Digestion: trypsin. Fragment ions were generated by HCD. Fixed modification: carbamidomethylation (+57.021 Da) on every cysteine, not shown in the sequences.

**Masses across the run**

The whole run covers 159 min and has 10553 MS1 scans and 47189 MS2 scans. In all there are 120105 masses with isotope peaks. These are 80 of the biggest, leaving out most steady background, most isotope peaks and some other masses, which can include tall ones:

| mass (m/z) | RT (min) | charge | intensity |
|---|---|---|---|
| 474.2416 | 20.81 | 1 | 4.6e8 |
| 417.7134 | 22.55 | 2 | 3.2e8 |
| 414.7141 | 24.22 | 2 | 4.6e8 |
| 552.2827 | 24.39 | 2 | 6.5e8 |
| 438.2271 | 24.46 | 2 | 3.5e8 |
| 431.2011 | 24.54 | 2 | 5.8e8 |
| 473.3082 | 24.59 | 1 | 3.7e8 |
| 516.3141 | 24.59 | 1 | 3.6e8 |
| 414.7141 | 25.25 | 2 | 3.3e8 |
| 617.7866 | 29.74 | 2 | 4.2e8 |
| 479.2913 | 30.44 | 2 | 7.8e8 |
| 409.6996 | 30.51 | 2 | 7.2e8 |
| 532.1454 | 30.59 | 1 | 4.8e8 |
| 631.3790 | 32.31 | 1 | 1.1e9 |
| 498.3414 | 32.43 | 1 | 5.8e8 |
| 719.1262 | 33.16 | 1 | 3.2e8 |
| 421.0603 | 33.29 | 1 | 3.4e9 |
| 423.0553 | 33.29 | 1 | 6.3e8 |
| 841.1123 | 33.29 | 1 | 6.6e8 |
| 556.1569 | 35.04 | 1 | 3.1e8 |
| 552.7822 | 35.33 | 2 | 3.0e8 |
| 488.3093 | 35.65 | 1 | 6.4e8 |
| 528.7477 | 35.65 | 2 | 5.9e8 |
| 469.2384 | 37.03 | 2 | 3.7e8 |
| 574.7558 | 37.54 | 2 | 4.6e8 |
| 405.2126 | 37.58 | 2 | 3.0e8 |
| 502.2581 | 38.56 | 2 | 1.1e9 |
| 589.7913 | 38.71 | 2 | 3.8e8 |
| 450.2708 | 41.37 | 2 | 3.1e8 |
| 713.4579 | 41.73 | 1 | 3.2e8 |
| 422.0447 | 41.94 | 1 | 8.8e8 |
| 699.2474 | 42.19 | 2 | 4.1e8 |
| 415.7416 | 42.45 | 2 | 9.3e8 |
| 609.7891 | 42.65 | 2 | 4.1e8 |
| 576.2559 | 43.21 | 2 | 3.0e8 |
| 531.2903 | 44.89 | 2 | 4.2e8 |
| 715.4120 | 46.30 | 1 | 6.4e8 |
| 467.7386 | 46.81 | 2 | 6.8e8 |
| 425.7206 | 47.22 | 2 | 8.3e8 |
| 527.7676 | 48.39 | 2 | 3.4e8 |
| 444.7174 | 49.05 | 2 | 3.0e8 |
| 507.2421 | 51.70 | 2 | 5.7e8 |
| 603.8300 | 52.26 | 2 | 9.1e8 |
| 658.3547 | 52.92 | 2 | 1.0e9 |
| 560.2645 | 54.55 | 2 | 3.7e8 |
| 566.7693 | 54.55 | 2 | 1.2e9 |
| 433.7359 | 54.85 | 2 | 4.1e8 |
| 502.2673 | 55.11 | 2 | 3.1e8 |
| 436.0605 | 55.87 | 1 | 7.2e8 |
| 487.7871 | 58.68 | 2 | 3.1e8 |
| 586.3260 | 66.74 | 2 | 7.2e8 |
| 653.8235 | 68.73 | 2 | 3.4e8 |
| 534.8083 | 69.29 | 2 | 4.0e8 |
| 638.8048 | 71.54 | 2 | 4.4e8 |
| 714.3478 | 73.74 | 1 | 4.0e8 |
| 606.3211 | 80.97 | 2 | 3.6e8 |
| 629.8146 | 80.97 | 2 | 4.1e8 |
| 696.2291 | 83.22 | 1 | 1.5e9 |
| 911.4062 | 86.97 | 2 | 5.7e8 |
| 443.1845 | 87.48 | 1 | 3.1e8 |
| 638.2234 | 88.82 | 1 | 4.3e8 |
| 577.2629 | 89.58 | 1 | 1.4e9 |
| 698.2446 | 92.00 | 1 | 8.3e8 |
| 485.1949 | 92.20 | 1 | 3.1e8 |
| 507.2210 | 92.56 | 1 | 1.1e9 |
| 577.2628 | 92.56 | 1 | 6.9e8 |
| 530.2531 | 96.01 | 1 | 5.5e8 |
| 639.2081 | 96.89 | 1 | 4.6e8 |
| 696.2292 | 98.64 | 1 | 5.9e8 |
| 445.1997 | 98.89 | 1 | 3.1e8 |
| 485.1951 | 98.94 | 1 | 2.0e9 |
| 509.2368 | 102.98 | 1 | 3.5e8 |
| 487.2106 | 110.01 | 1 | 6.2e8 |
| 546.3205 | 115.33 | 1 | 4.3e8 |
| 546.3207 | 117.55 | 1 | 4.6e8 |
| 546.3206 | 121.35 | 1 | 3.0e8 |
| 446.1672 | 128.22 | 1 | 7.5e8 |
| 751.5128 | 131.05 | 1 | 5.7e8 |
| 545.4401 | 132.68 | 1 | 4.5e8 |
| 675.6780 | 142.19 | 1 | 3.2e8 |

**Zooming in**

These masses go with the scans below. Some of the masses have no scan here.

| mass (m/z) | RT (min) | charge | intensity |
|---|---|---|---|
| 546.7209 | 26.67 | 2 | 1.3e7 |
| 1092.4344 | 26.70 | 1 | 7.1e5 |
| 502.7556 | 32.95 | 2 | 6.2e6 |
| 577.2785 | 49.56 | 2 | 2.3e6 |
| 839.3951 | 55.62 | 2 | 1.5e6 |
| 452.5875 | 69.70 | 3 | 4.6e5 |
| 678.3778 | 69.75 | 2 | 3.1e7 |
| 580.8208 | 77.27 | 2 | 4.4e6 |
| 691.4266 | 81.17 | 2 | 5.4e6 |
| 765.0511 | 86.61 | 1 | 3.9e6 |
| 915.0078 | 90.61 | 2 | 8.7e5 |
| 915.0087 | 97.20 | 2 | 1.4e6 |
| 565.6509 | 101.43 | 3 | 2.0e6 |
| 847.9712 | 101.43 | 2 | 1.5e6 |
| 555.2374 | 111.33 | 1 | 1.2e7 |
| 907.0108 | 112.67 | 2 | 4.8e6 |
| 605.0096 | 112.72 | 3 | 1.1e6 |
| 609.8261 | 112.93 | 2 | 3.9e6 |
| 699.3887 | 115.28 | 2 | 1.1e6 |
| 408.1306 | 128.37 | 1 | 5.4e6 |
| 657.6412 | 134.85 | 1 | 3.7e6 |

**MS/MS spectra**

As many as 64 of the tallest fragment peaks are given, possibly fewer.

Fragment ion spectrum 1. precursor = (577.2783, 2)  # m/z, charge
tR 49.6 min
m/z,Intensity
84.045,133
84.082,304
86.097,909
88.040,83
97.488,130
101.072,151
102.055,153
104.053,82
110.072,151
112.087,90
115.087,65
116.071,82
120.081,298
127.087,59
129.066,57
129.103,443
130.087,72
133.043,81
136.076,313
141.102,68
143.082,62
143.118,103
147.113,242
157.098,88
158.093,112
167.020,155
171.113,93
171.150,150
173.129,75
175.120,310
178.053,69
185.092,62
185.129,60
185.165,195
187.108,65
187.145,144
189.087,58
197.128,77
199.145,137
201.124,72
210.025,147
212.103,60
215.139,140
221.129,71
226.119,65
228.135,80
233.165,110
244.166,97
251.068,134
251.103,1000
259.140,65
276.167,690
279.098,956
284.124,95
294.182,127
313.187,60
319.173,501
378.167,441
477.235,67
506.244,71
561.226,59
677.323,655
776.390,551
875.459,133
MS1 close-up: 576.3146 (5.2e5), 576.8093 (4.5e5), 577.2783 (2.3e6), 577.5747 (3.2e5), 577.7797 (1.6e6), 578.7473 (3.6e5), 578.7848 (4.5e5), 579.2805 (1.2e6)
Peptide call: DYVVVGSDSGR
Posterior probability: 0.70
Next best: n/a
Annotation: 251.103 a2 | 279.098 b2 | 677.323 y7 | 776.390 y8 | 319.173 y3 | 129.103 VG-CO internal | 378.167 b3 | 136.076 immonium Y | 175.120 y1 | 171.150 VV-CO internal | 199.145 VV internal | 875.459 y9 | 158.093 y1-NH3 | 112.087 immonium R-NH3 | 157.098 VG internal | 88.040 a1 | 477.235 b4 | 561.226 y6-NH3

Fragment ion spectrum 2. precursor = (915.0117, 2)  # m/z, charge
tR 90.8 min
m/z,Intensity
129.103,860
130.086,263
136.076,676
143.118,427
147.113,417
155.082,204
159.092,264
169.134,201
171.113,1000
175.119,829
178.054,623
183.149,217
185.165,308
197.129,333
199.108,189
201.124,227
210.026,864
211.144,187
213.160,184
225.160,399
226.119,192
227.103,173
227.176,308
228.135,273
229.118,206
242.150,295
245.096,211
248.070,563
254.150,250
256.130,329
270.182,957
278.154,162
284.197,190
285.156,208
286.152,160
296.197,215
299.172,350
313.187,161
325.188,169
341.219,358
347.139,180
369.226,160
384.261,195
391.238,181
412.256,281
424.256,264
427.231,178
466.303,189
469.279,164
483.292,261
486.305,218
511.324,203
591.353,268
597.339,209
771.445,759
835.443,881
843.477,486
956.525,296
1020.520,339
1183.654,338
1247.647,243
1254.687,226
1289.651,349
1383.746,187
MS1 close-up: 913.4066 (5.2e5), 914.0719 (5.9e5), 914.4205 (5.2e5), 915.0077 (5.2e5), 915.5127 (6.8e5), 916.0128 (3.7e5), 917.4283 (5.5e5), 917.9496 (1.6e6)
Peptide call: VAVLGAAGGIGQPM(+15.99)SLLMK
Posterior probability: 0.98
Next best: n/a
Annotation: 171.113 b2 | 270.182 b3 | 835.443 y7 | 129.103 y1-H2O | 771.445 y7-CH4SO | 143.118 a2 | 147.113 y1 | 341.219 AVLG internal | 299.172 IGQ internal | 1020.520 y9 | 1183.654 y12-CH4SO | 956.525 y9-CH4SO | 242.150 LGA internal | 228.135 GGI internal | 591.353 y5 | 130.086 y1-NH3 | 1247.647 y12 | 1254.687 y13-CH4SO | 285.156 GGIG internal | 511.324 b6 | 284.197 AVL internal | 391.238 y3 | 278.154 y2 | 313.187 LGAA internal

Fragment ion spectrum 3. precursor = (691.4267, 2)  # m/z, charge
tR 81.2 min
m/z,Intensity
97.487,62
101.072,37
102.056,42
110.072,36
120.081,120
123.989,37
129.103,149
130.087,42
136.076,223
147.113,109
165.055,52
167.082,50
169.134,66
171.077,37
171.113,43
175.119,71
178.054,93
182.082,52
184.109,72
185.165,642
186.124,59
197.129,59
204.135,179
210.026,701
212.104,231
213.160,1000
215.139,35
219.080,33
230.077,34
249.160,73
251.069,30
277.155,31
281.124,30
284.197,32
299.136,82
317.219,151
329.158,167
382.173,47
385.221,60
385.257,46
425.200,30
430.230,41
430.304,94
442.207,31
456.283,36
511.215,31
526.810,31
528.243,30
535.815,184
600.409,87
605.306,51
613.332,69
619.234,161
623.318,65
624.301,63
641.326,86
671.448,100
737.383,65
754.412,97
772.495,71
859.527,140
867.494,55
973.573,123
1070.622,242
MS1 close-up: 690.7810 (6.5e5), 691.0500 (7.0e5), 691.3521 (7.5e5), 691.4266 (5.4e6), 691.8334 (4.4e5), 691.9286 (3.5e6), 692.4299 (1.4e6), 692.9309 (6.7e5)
Peptide call: IVVPNSTAGLIIGK
Posterior probability: 0.99
Next best: n/a
Annotation: 213.160 b2 | 185.165 a2 | 1070.622 y11 | 212.104 PN internal | 535.815 y11(2+) | 204.135 y2 | 317.219 y3 | 129.103 y1-H2O | 859.527 y9 | 973.573 y10 | 147.113 y1 | 671.448 y7 | 430.304 y4 | 600.409 y6 | 299.136 PNS internal | 184.109 PN-CO internal | 772.495 y8 | 169.134 VP-CO internal | 197.129 VP internal | 186.124 y2-H2O | 171.113 GL internal | 130.087 y1-NH3 | 284.197 GLI internal | 526.810 y11-H2O(2+) | 281.124 PNS-H2O internal | 528.243 PNSTAG internal

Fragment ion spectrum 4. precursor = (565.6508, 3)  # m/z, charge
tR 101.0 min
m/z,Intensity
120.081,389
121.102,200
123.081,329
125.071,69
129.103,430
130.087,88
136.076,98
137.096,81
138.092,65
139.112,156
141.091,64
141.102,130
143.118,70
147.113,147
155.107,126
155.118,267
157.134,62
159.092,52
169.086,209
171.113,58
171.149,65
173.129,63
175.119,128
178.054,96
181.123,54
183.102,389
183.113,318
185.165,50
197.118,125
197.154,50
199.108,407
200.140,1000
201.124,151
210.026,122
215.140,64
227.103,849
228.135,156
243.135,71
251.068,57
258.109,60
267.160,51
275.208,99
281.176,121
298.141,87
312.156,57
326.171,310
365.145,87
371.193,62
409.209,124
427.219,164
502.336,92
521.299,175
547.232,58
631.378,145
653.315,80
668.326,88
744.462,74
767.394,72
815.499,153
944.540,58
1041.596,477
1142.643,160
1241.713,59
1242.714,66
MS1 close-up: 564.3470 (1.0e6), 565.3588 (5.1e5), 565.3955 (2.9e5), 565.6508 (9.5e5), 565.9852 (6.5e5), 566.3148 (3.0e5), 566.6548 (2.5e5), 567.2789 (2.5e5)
Peptide call: NLPEVTPEALEQVKK
Posterior probability: 0.99
Next best: n/a
Annotation: 200.140 a2 | 1041.596 y9 | 129.103 y1-H2O | 326.171 PEV internal | 521.299 y9(2+) | 427.219 PEVT internal | 1142.643 y10 | 228.135 b2 | 815.499 y7 | 147.113 y1 | 631.378 y5 | 275.208 y2 | 502.336 y4 | 130.087 y1-NH3 | 668.326 PEALEQ internal | 298.141 PEA internal | 653.315 PEVTPE internal | 744.462 y6 | 1242.714 y11 13C | 371.193 LEQ internal | 1241.713 y11 | 944.540 y8

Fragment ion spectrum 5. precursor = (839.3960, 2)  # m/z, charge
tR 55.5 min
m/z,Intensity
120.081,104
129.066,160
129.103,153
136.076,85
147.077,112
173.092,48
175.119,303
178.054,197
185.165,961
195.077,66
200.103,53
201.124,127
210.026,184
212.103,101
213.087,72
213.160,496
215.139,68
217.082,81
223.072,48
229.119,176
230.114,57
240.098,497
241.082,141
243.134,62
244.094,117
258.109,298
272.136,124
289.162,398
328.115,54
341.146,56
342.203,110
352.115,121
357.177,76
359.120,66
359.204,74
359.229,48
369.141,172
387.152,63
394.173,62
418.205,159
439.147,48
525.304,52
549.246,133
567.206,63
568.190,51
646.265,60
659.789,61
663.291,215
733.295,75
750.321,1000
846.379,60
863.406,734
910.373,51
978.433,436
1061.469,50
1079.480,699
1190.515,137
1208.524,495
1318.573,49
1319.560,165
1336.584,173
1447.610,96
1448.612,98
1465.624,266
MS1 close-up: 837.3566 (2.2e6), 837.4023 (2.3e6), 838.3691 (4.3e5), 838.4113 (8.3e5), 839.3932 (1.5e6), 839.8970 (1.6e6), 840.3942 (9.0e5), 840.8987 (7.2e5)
Peptide call: IVEQETDISNMENR
Posterior probability: 0.99
Next best: n/a
Annotation: 750.321 y6 | 185.165 a2 | 863.406 y7 | 1079.480 y9 | 240.098 EQ-H2O internal | 213.160 b2 | 1208.524 y10 | 978.433 y8 | 289.162 y2 | 175.119 y1 | 258.109 EQ internal | 1465.624 y12 | 663.291 y5 | 229.119 VE internal | 1336.584 y11 | 369.141 EQE-H2O internal | 1319.560 y11-NH3 | 418.205 y3 | 1190.515 y10-H2O | 549.246 y4 | 201.124 IS internal | 272.136 y2-NH3 | 244.094 EN internal | 342.203 b3 | 1448.612 y12-NH3 | 1447.610 y12-H2O | 217.082 TD internal | 357.177 VEQ internal | 733.295 y6-NH3 | 387.152 EQE internal | 659.789 y11-H2O(2+) | 846.379 y7-NH3 | 646.265 y5-NH3 | 230.114 EQ-CO internal | 1061.469 y9-H2O | 1318.573 y11-H2O

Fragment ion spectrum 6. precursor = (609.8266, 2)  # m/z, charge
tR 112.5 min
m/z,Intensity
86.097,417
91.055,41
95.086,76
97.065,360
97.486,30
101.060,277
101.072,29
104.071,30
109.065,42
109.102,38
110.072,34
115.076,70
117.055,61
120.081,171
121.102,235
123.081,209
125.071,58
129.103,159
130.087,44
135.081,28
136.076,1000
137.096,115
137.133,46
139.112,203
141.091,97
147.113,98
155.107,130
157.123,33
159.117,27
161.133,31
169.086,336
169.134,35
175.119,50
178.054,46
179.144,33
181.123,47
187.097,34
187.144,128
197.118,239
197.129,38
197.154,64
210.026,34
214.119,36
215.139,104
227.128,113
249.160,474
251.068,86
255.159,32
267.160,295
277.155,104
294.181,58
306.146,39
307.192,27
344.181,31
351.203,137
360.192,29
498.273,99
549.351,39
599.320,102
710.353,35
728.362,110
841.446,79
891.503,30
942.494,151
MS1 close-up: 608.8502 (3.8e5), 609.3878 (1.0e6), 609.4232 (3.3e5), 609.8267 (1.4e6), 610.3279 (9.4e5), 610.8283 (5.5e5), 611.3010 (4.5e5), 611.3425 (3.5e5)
Peptide call: YLTLETFGFK
Posterior probability: 0.99
Next best: n/a
Annotation: 136.076 immonium Y | 249.160 a2 | 86.097 immonium L/I | 120.081 immonium F | 129.103 y1-H2O | 942.494 y8 | 351.203 y3 | 187.144 LT-CO internal | 728.362 y6 | 277.155 b2 | 215.139 LT internal | 599.320 y5 | 498.273 y4 | 147.113 y1 | 841.446 y7 | 294.181 y2 | 130.087 y1-NH3 | 306.146 TFG internal | 197.129 LT-H2O internal | 710.353 y6-H2O | 344.181 TLE internal | 360.192 b3-H2O

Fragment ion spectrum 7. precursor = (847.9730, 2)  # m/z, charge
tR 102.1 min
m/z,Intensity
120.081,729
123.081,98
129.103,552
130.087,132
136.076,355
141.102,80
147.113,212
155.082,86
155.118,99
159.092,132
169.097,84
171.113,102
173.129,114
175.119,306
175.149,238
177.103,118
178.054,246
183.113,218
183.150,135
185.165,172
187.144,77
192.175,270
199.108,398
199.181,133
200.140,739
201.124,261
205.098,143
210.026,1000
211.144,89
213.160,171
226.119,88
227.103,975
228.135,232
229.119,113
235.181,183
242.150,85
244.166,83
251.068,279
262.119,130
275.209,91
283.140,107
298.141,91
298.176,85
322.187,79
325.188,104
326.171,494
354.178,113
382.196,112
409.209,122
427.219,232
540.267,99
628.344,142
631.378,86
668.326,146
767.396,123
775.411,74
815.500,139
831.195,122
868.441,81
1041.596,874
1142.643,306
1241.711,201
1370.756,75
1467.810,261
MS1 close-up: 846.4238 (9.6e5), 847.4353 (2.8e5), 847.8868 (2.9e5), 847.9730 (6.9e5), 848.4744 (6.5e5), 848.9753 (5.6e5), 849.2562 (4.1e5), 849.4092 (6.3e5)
Same neutral mass as scan 4, at another charge. Recurring here: scan 4's b2, y1, y2, y5, y7, y9, y10 and y11.
Peptide call: NLPEVTPEALEQVKK
Posterior probability: 0.99
Next best: n/a
Annotation: 1041.596 y9 | 200.140 a2 | 129.103 y1-H2O | 326.171 PEV internal | 1142.643 y10 | 1467.810 y13 | 228.135 b2 | 427.219 PEVT internal | 147.113 y1 | 1241.711 y11 | 668.326 PEALEQ internal | 815.500 y7 | 130.087 y1-NH3 | 325.188 b3 | 540.267 PEALE internal | 298.141 PEA internal | 275.209 y2 | 631.378 y5 | 298.176 VTP internal | 1370.756 y12

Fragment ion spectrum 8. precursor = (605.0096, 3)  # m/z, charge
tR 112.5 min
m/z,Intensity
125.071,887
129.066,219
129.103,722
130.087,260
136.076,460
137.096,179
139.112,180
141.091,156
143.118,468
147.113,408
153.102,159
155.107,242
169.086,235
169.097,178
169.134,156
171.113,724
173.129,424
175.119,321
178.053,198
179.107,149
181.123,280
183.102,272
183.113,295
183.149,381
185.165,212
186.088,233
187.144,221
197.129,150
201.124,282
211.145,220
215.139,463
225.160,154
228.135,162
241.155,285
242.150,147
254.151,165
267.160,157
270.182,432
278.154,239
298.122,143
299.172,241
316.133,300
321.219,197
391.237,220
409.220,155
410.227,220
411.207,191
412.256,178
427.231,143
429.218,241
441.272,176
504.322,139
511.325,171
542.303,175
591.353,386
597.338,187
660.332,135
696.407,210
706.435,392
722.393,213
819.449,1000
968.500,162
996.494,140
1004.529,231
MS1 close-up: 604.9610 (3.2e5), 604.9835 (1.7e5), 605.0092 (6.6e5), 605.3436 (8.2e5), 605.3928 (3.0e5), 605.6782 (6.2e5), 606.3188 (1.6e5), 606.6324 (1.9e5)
Compared with scan 2, this peptide measures about 16.00 Da lighter. Recurring here: that scan's b2, b3, b6, y1, y2, y3 and y5. Moved by the same mass: scan 2's y7 to 819.449, y9 to 1004.529.
Peptide call: VAVLGAAGGIGQPMSLLMK
Posterior probability: 0.99
Next best: n/a
Annotation: 819.449 y7 | 171.113 b2 | 129.103 y1-H2O | 143.118 a2 | 270.182 b3 | 147.113 y1 | 591.353 y5 | 316.133 PMS internal | 130.087 y1-NH3 | 429.218 PMSL internal | 299.172 IGQ internal | 278.154 y2 | 186.088 AGG internal | 1004.529 y9 | 410.227 y7(2+) | 391.237 y3 | 722.393 y6 | 696.407 b9 | 542.303 PMSLL internal | 511.325 b6 | 228.135 GGI internal | 153.102 b2-H2O | 242.150 LGA internal | 298.122 PMS-H2O internal | 504.322 y4

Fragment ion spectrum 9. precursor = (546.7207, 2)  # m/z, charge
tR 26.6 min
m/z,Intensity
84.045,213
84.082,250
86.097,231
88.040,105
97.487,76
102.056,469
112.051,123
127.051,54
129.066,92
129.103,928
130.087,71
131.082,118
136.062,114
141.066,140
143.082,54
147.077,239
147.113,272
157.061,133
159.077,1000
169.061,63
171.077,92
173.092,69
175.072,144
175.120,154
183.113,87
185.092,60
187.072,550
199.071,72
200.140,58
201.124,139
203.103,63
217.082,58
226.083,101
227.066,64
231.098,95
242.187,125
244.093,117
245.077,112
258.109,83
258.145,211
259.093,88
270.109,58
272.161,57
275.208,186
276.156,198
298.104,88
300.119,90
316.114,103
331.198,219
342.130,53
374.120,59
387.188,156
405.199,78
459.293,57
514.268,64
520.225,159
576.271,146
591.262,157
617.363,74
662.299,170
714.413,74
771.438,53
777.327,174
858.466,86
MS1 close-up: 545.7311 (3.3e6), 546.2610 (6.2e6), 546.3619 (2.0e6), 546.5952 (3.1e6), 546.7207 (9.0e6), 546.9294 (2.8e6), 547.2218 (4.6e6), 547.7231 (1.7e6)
Peptide call: DAEDAADEEK
Posterior probability: 0.99
Next best: n/a
Annotation: 159.077 a2 | 129.103 y1-H2O | 187.072 b2 | 102.056 immonium E | 147.113 y1 | 84.082 immonium K-NH3 | 84.045 immonium E-H2O | 258.145 y2-H2O | 276.156 y2 | 777.327 y7 | 662.299 y6 | 520.225 y4 | 591.262 y5 | 387.188 y3-H2O | 88.040 a1 | 316.114 b3 | 298.104 b3-H2O | 258.109 DAA internal | 405.199 y3 | 130.087 y1-NH3 | 169.061 b2-H2O | 374.120 DEE internal

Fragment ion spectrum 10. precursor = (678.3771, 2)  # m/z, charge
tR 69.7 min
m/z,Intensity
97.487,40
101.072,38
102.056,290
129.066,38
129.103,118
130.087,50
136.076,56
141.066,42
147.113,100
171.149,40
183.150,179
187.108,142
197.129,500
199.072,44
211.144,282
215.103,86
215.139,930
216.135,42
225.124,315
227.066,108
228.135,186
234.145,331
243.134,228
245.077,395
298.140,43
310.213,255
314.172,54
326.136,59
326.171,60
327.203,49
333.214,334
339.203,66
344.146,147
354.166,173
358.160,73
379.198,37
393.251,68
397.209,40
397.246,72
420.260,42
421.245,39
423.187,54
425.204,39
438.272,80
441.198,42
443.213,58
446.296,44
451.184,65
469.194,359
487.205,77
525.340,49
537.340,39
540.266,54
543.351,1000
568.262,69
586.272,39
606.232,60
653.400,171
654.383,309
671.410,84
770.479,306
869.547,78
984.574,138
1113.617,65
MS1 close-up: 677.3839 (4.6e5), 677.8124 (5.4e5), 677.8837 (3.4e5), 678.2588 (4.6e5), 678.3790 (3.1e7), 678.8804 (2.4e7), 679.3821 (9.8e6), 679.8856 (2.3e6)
Peptide call: ELEDVVQPIVSK
Posterior probability: 0.99
Next best: n/a
Annotation: 543.351 y5 | 215.139 a2 | 245.077 ED internal | 469.194 b4-H2O | 333.214 y3 | 234.145 y2 | 225.124 b2-H2O | 654.383 y6-NH3 | 770.479 y7 | 102.056 a1 | 211.144 PI internal | 310.213 PIV internal | 243.134 b2 | 228.135 VQ internal | 183.150 PI-CO internal | 354.166 b3-H2O | 653.400 y6-H2O | 344.146 EDV internal | 187.108 VS internal | 984.574 y9 | 129.103 y1-H2O | 227.066 ED-H2O internal | 147.113 y1 | 215.103 DV internal | 671.410 y6 | 438.272 VQPI internal | 869.547 y8 | 487.205 b4 | 358.160 LED internal | 397.246 PIVS internal | 568.262 b5-H2O | 339.203 QPI internal | 1113.617 y10 | 326.136 EDV-H2O internal | 443.213 EDVV internal | 314.172 DVV internal | 130.087 y1-NH3 | 327.203 y6-H2O(2+) | 525.340 y5-H2O | 446.296 y4 | 216.135 y2-H2O | 586.272 b5 | 101.072 immonium Q

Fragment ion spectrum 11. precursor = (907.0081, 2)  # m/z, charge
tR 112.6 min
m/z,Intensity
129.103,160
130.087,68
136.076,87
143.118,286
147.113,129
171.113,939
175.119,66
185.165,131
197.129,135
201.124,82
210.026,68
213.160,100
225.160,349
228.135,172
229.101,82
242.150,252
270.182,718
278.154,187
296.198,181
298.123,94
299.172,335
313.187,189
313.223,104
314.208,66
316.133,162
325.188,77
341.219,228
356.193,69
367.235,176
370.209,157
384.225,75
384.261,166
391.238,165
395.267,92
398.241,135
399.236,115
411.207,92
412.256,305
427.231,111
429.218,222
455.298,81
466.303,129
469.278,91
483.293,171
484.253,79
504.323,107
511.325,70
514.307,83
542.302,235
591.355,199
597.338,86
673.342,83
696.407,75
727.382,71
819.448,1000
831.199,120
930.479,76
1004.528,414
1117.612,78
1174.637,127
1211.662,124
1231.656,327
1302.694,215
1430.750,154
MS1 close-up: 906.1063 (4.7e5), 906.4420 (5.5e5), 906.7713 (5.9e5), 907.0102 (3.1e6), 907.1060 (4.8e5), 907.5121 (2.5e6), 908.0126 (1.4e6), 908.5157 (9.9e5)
The same neutral mass as scan 8, in a different charge state and at about the same time. The peaks in common include scan 8's b9, y1, y2, y3, y4, y5, y7 and y9.
Peptide call: VAVLGAAGGIGQPMSLLMK
Posterior probability: 0.99
Next best: n/a
Annotation: 819.448 y7 | 171.113 b2 | 270.182 b3 | 1004.528 y9 | 299.172 IGQ internal | 1231.656 y12 | 143.118 a2 | 242.150 LGA internal | 542.302 PMSLL internal | 341.219 AVLG internal | 429.218 PMSL internal | 1302.694 y13 | 591.355 y5 | 313.187 LGAA internal | 278.154 y2 | 296.198 SLL-H2O internal | 228.135 GGI internal | 391.238 y3 | 316.133 PMS internal | 129.103 y1-H2O | 1430.750 y15 | 185.165 VL-CO internal | 147.113 y1 | 1174.637 y11 | 504.323 y4 | 213.160 VL internal | 298.123 PMS-H2O internal | 673.342 PMSLLM internal | 201.124 SL internal | 229.101 PM internal | 1117.612 y10 | 930.479 y8-NH3 | 696.407 b9 | 511.325 b6 | 356.193 GIGQ internal | 130.087 y1-NH3 | 314.208 SLL internal

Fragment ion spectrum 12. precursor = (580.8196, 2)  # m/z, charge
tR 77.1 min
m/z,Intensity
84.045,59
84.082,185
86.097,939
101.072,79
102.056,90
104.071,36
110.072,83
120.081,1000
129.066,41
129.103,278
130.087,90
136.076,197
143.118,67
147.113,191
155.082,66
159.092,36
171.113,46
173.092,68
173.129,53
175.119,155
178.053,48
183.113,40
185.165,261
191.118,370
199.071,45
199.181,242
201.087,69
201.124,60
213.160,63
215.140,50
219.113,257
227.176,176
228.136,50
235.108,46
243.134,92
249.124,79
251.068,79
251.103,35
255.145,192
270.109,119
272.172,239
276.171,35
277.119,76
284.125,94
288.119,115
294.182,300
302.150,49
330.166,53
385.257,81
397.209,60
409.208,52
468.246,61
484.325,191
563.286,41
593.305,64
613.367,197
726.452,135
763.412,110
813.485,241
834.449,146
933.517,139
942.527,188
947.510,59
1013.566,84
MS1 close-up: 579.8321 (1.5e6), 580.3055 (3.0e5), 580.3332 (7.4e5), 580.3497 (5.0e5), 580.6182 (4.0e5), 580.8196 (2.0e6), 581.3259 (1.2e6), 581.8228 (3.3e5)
Peptide call: FAESLEVIPR
Posterior probability: 0.99
Next best: n/a
Annotation: 120.081 immonium F | 86.097 immonium L/I | 191.118 a2 | 185.165 VI-CO internal | 219.113 b2 | 813.485 y7 | 272.172 y2 | 613.367 y5 | 255.145 y2-NH3 | 484.325 y4 | 942.527 y8 | 175.119 y1 | 726.452 y6 | 270.109 AES-H2O internal | 288.119 AES internal | 243.134 LE internal | 102.056 immonium E | 1013.566 y9 | 385.257 y3 | 201.087 AE internal | 173.092 AE-CO internal | 213.160 VI internal | 201.124 SL internal | 84.045 immonium E-H2O | 330.166 ESL internal | 173.129 SL-CO internal | 215.140 LE-CO internal | 183.113 SL-H2O internal

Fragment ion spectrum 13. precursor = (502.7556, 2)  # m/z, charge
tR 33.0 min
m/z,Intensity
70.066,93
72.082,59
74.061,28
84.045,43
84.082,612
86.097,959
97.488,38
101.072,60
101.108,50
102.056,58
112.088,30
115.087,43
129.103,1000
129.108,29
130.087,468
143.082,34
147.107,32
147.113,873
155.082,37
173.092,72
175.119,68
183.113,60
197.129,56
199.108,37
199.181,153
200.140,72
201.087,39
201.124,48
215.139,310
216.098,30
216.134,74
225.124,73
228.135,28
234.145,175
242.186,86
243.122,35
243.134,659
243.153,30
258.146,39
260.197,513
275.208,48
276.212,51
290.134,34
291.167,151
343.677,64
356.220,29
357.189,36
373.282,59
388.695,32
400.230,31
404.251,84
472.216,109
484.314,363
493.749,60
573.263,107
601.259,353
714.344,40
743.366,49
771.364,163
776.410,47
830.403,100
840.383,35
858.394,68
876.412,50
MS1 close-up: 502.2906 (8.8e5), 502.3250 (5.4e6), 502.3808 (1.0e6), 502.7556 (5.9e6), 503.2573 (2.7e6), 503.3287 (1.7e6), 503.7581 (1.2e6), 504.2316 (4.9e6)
Peptide call: AERDEIGSK
Posterior probability: 0.99
Next best: n/a
Annotation: 129.103 y1-H2O | 86.097 immonium L/I | 147.113 y1 | 243.134 EI internal | 84.082 immonium K-NH3 | 130.087 y1-NH3 | 601.259 b5 | 215.139 EI-CO internal | 234.145 y2 | 771.364 b7 | 291.167 y3 | 472.216 b4 | 573.263 a5 | 830.403 a8 | 404.251 y4 | 216.134 y2-H2O | 225.124 EI-H2O internal | 173.092 a2 | 858.394 b8 | 493.749 precursor-H2O(2+) | 102.056 immonium E | 101.108 immonium K | 743.366 a7 | 84.045 immonium E-H2O | 714.344 b6 | 258.146 y5-H2O(2+) | 201.087 b2 | 357.189 b3 | 840.383 b8-H2O | 112.088 immonium R-NH3

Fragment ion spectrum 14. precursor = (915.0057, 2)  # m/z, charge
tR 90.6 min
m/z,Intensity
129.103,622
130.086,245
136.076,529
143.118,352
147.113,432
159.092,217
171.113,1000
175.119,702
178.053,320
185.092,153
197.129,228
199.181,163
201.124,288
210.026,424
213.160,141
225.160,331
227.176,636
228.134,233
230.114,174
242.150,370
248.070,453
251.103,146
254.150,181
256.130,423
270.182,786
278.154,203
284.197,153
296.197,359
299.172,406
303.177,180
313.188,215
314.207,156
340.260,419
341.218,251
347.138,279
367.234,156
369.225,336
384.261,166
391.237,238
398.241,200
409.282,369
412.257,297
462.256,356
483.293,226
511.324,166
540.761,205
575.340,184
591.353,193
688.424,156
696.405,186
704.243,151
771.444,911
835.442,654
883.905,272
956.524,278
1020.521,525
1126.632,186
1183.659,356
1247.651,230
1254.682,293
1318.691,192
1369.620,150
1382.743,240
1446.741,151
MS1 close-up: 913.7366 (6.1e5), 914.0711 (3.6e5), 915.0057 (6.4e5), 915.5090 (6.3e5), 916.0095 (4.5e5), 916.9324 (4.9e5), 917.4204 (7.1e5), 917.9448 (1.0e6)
Same precursor as scan 2 and at about the same time. Recurring here: that scan's b6, y1, y2, y3, y5, y7, y9 and y12.
Peptide call: VAVLGAAGGIGQPM(+15.99)SLLMK
Posterior probability: 0.98
Next best: n/a
Annotation: 171.113 b2 | 771.444 y7-CH4SO | 270.182 b3 | 835.442 y7 | 129.103 y1-H2O | 1020.521 y9 | 147.113 y1 | 299.172 IGQ internal | 242.150 LGA internal | 296.197 SLL-H2O internal | 1183.659 y12-CH4SO | 143.118 a2 | 1254.682 y13-CH4SO | 956.524 y9-CH4SO | 341.218 AVLG internal | 130.086 y1-NH3 | 1382.743 y15-CH4SO | 391.237 y3 | 228.134 GGI internal | 1247.651 y12 | 313.188 LGAA internal | 278.154 y2 | 591.353 y5 | 1318.691 y13 | 1126.632 y11-CH4SO | 696.405 b9 | 511.324 b6 | 314.207 SLL internal | 284.197 AVL internal | 1446.741 y15

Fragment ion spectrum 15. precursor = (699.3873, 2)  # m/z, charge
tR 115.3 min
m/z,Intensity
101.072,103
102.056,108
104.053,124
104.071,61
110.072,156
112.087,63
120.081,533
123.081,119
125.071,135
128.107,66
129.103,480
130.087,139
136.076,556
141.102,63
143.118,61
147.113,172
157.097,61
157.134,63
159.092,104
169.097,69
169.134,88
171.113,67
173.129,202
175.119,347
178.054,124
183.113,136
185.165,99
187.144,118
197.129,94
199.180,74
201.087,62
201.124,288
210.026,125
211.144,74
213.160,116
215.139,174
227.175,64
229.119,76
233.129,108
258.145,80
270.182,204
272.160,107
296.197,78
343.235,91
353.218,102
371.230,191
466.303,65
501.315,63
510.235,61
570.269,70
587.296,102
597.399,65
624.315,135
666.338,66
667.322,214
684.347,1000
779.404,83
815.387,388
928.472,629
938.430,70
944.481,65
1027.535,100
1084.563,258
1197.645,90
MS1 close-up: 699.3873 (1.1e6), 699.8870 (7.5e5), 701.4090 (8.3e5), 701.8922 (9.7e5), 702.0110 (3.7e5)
Peptide call: VTIGVLMPPWER
Posterior probability: 0.99
Next best: n/a
Annotation: 684.347 y5 | 928.472 y7 | 129.103 GV-CO internal | 815.387 y6 | 175.119 y1 | 201.124 b2 | 1084.563 y9 | 667.322 y5-NH3 | 270.182 IGV internal | 173.129 a2 | 371.230 b4 | 215.139 TI internal | 183.113 b2-H2O | 104.053 immonium M | 187.144 TI-CO internal | 213.160 VL internal | 102.056 immonium E | 272.160 TIG internal | 159.092 immonium W | 587.296 y4 | 353.218 b4-H2O | 1027.535 y8 | 185.165 VL-CO internal | 197.129 TI-H2O internal | 343.235 a4 | 1197.645 y10 | 296.197 b3-H2O | 570.269 y4-NH3 | 171.113 IG internal | 666.338 y5-H2O | 112.087 immonium R-NH3 | 143.118 IG-CO internal | 157.097 GV internal | 510.235 PPWE internal

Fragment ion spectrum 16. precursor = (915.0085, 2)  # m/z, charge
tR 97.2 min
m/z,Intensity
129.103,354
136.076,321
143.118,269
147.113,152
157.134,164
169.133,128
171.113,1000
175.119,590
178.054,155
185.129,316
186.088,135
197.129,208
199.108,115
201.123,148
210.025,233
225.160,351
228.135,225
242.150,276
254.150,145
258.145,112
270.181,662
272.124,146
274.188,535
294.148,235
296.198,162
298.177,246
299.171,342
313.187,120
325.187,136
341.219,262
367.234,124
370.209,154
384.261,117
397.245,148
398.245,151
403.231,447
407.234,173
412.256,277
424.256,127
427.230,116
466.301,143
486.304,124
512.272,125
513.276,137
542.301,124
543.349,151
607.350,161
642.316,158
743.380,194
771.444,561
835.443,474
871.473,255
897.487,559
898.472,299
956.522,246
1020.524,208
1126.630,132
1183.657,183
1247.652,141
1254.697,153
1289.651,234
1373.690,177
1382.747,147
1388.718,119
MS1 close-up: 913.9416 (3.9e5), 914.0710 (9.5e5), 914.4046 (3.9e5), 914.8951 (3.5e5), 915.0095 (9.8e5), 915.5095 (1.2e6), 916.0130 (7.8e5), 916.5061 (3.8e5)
The same precursor as scan 14, but 7 min later. A modification may sit on another residue here, which would move the fragments between the two sites. The peaks in common include scan 14's b2, b3, y1, y7, y9 and y12.
Peptide call: VAVLGAAGGIGQPMSLLM(+15.99)K
Posterior probability: 0.99
Next best: n/a
Annotation: 171.113 b2 | 270.181 b3 | 771.444 y7-CH4SO | 835.443 y7 | 129.103 y1-H2O | 299.171 IGQ internal | 242.150 LGA internal | 143.118 a2 | 341.219 AVLG internal | 956.522 y9-CH4SO | 294.148 y2 | 228.135 GGI internal | 1020.524 y9 | 1183.657 y12-CH4SO | 407.234 y3 | 607.350 y5 | 1254.697 y13-CH4SO | 147.113 y1 | 543.349 y5-CH4SO | 1382.747 y15-CH4SO | 1247.652 y12 | 186.088 AGG internal | 1126.630 y11-CH4SO | 542.301 PMSLL internal | 313.187 LGAA internal

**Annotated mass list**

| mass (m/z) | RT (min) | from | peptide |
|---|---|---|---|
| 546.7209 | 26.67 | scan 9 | DAEDAADEEK |
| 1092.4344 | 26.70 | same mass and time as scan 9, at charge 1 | DAEDAADEEK |
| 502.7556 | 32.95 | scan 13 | AERDEIGSK |
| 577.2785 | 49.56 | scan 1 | DYVVVGSDSGR (uncertain) |
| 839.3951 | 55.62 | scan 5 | IVEQETDISNMENR |
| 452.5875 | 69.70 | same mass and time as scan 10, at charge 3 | ELEDVVQPIVSK |
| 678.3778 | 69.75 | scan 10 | ELEDVVQPIVSK |
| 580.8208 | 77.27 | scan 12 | FAESLEVIPR |
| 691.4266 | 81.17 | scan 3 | IVVPNSTAGLIIGK |
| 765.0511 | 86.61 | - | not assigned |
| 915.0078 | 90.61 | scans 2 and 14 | VAVLGAAGGIGQPM(+15.99)SLLMK |
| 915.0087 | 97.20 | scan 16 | VAVLGAAGGIGQPMSLLM(+15.99)K |
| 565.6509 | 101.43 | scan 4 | NLPEVTPEALEQVKK |
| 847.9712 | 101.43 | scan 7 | NLPEVTPEALEQVKK |
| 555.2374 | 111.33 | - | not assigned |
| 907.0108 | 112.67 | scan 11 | VAVLGAAGGIGQPMSLLMK |
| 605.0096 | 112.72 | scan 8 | VAVLGAAGGIGQPMSLLMK |
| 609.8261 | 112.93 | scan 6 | YLTLETFGFK |
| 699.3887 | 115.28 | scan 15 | VTIGVLMPPWER |
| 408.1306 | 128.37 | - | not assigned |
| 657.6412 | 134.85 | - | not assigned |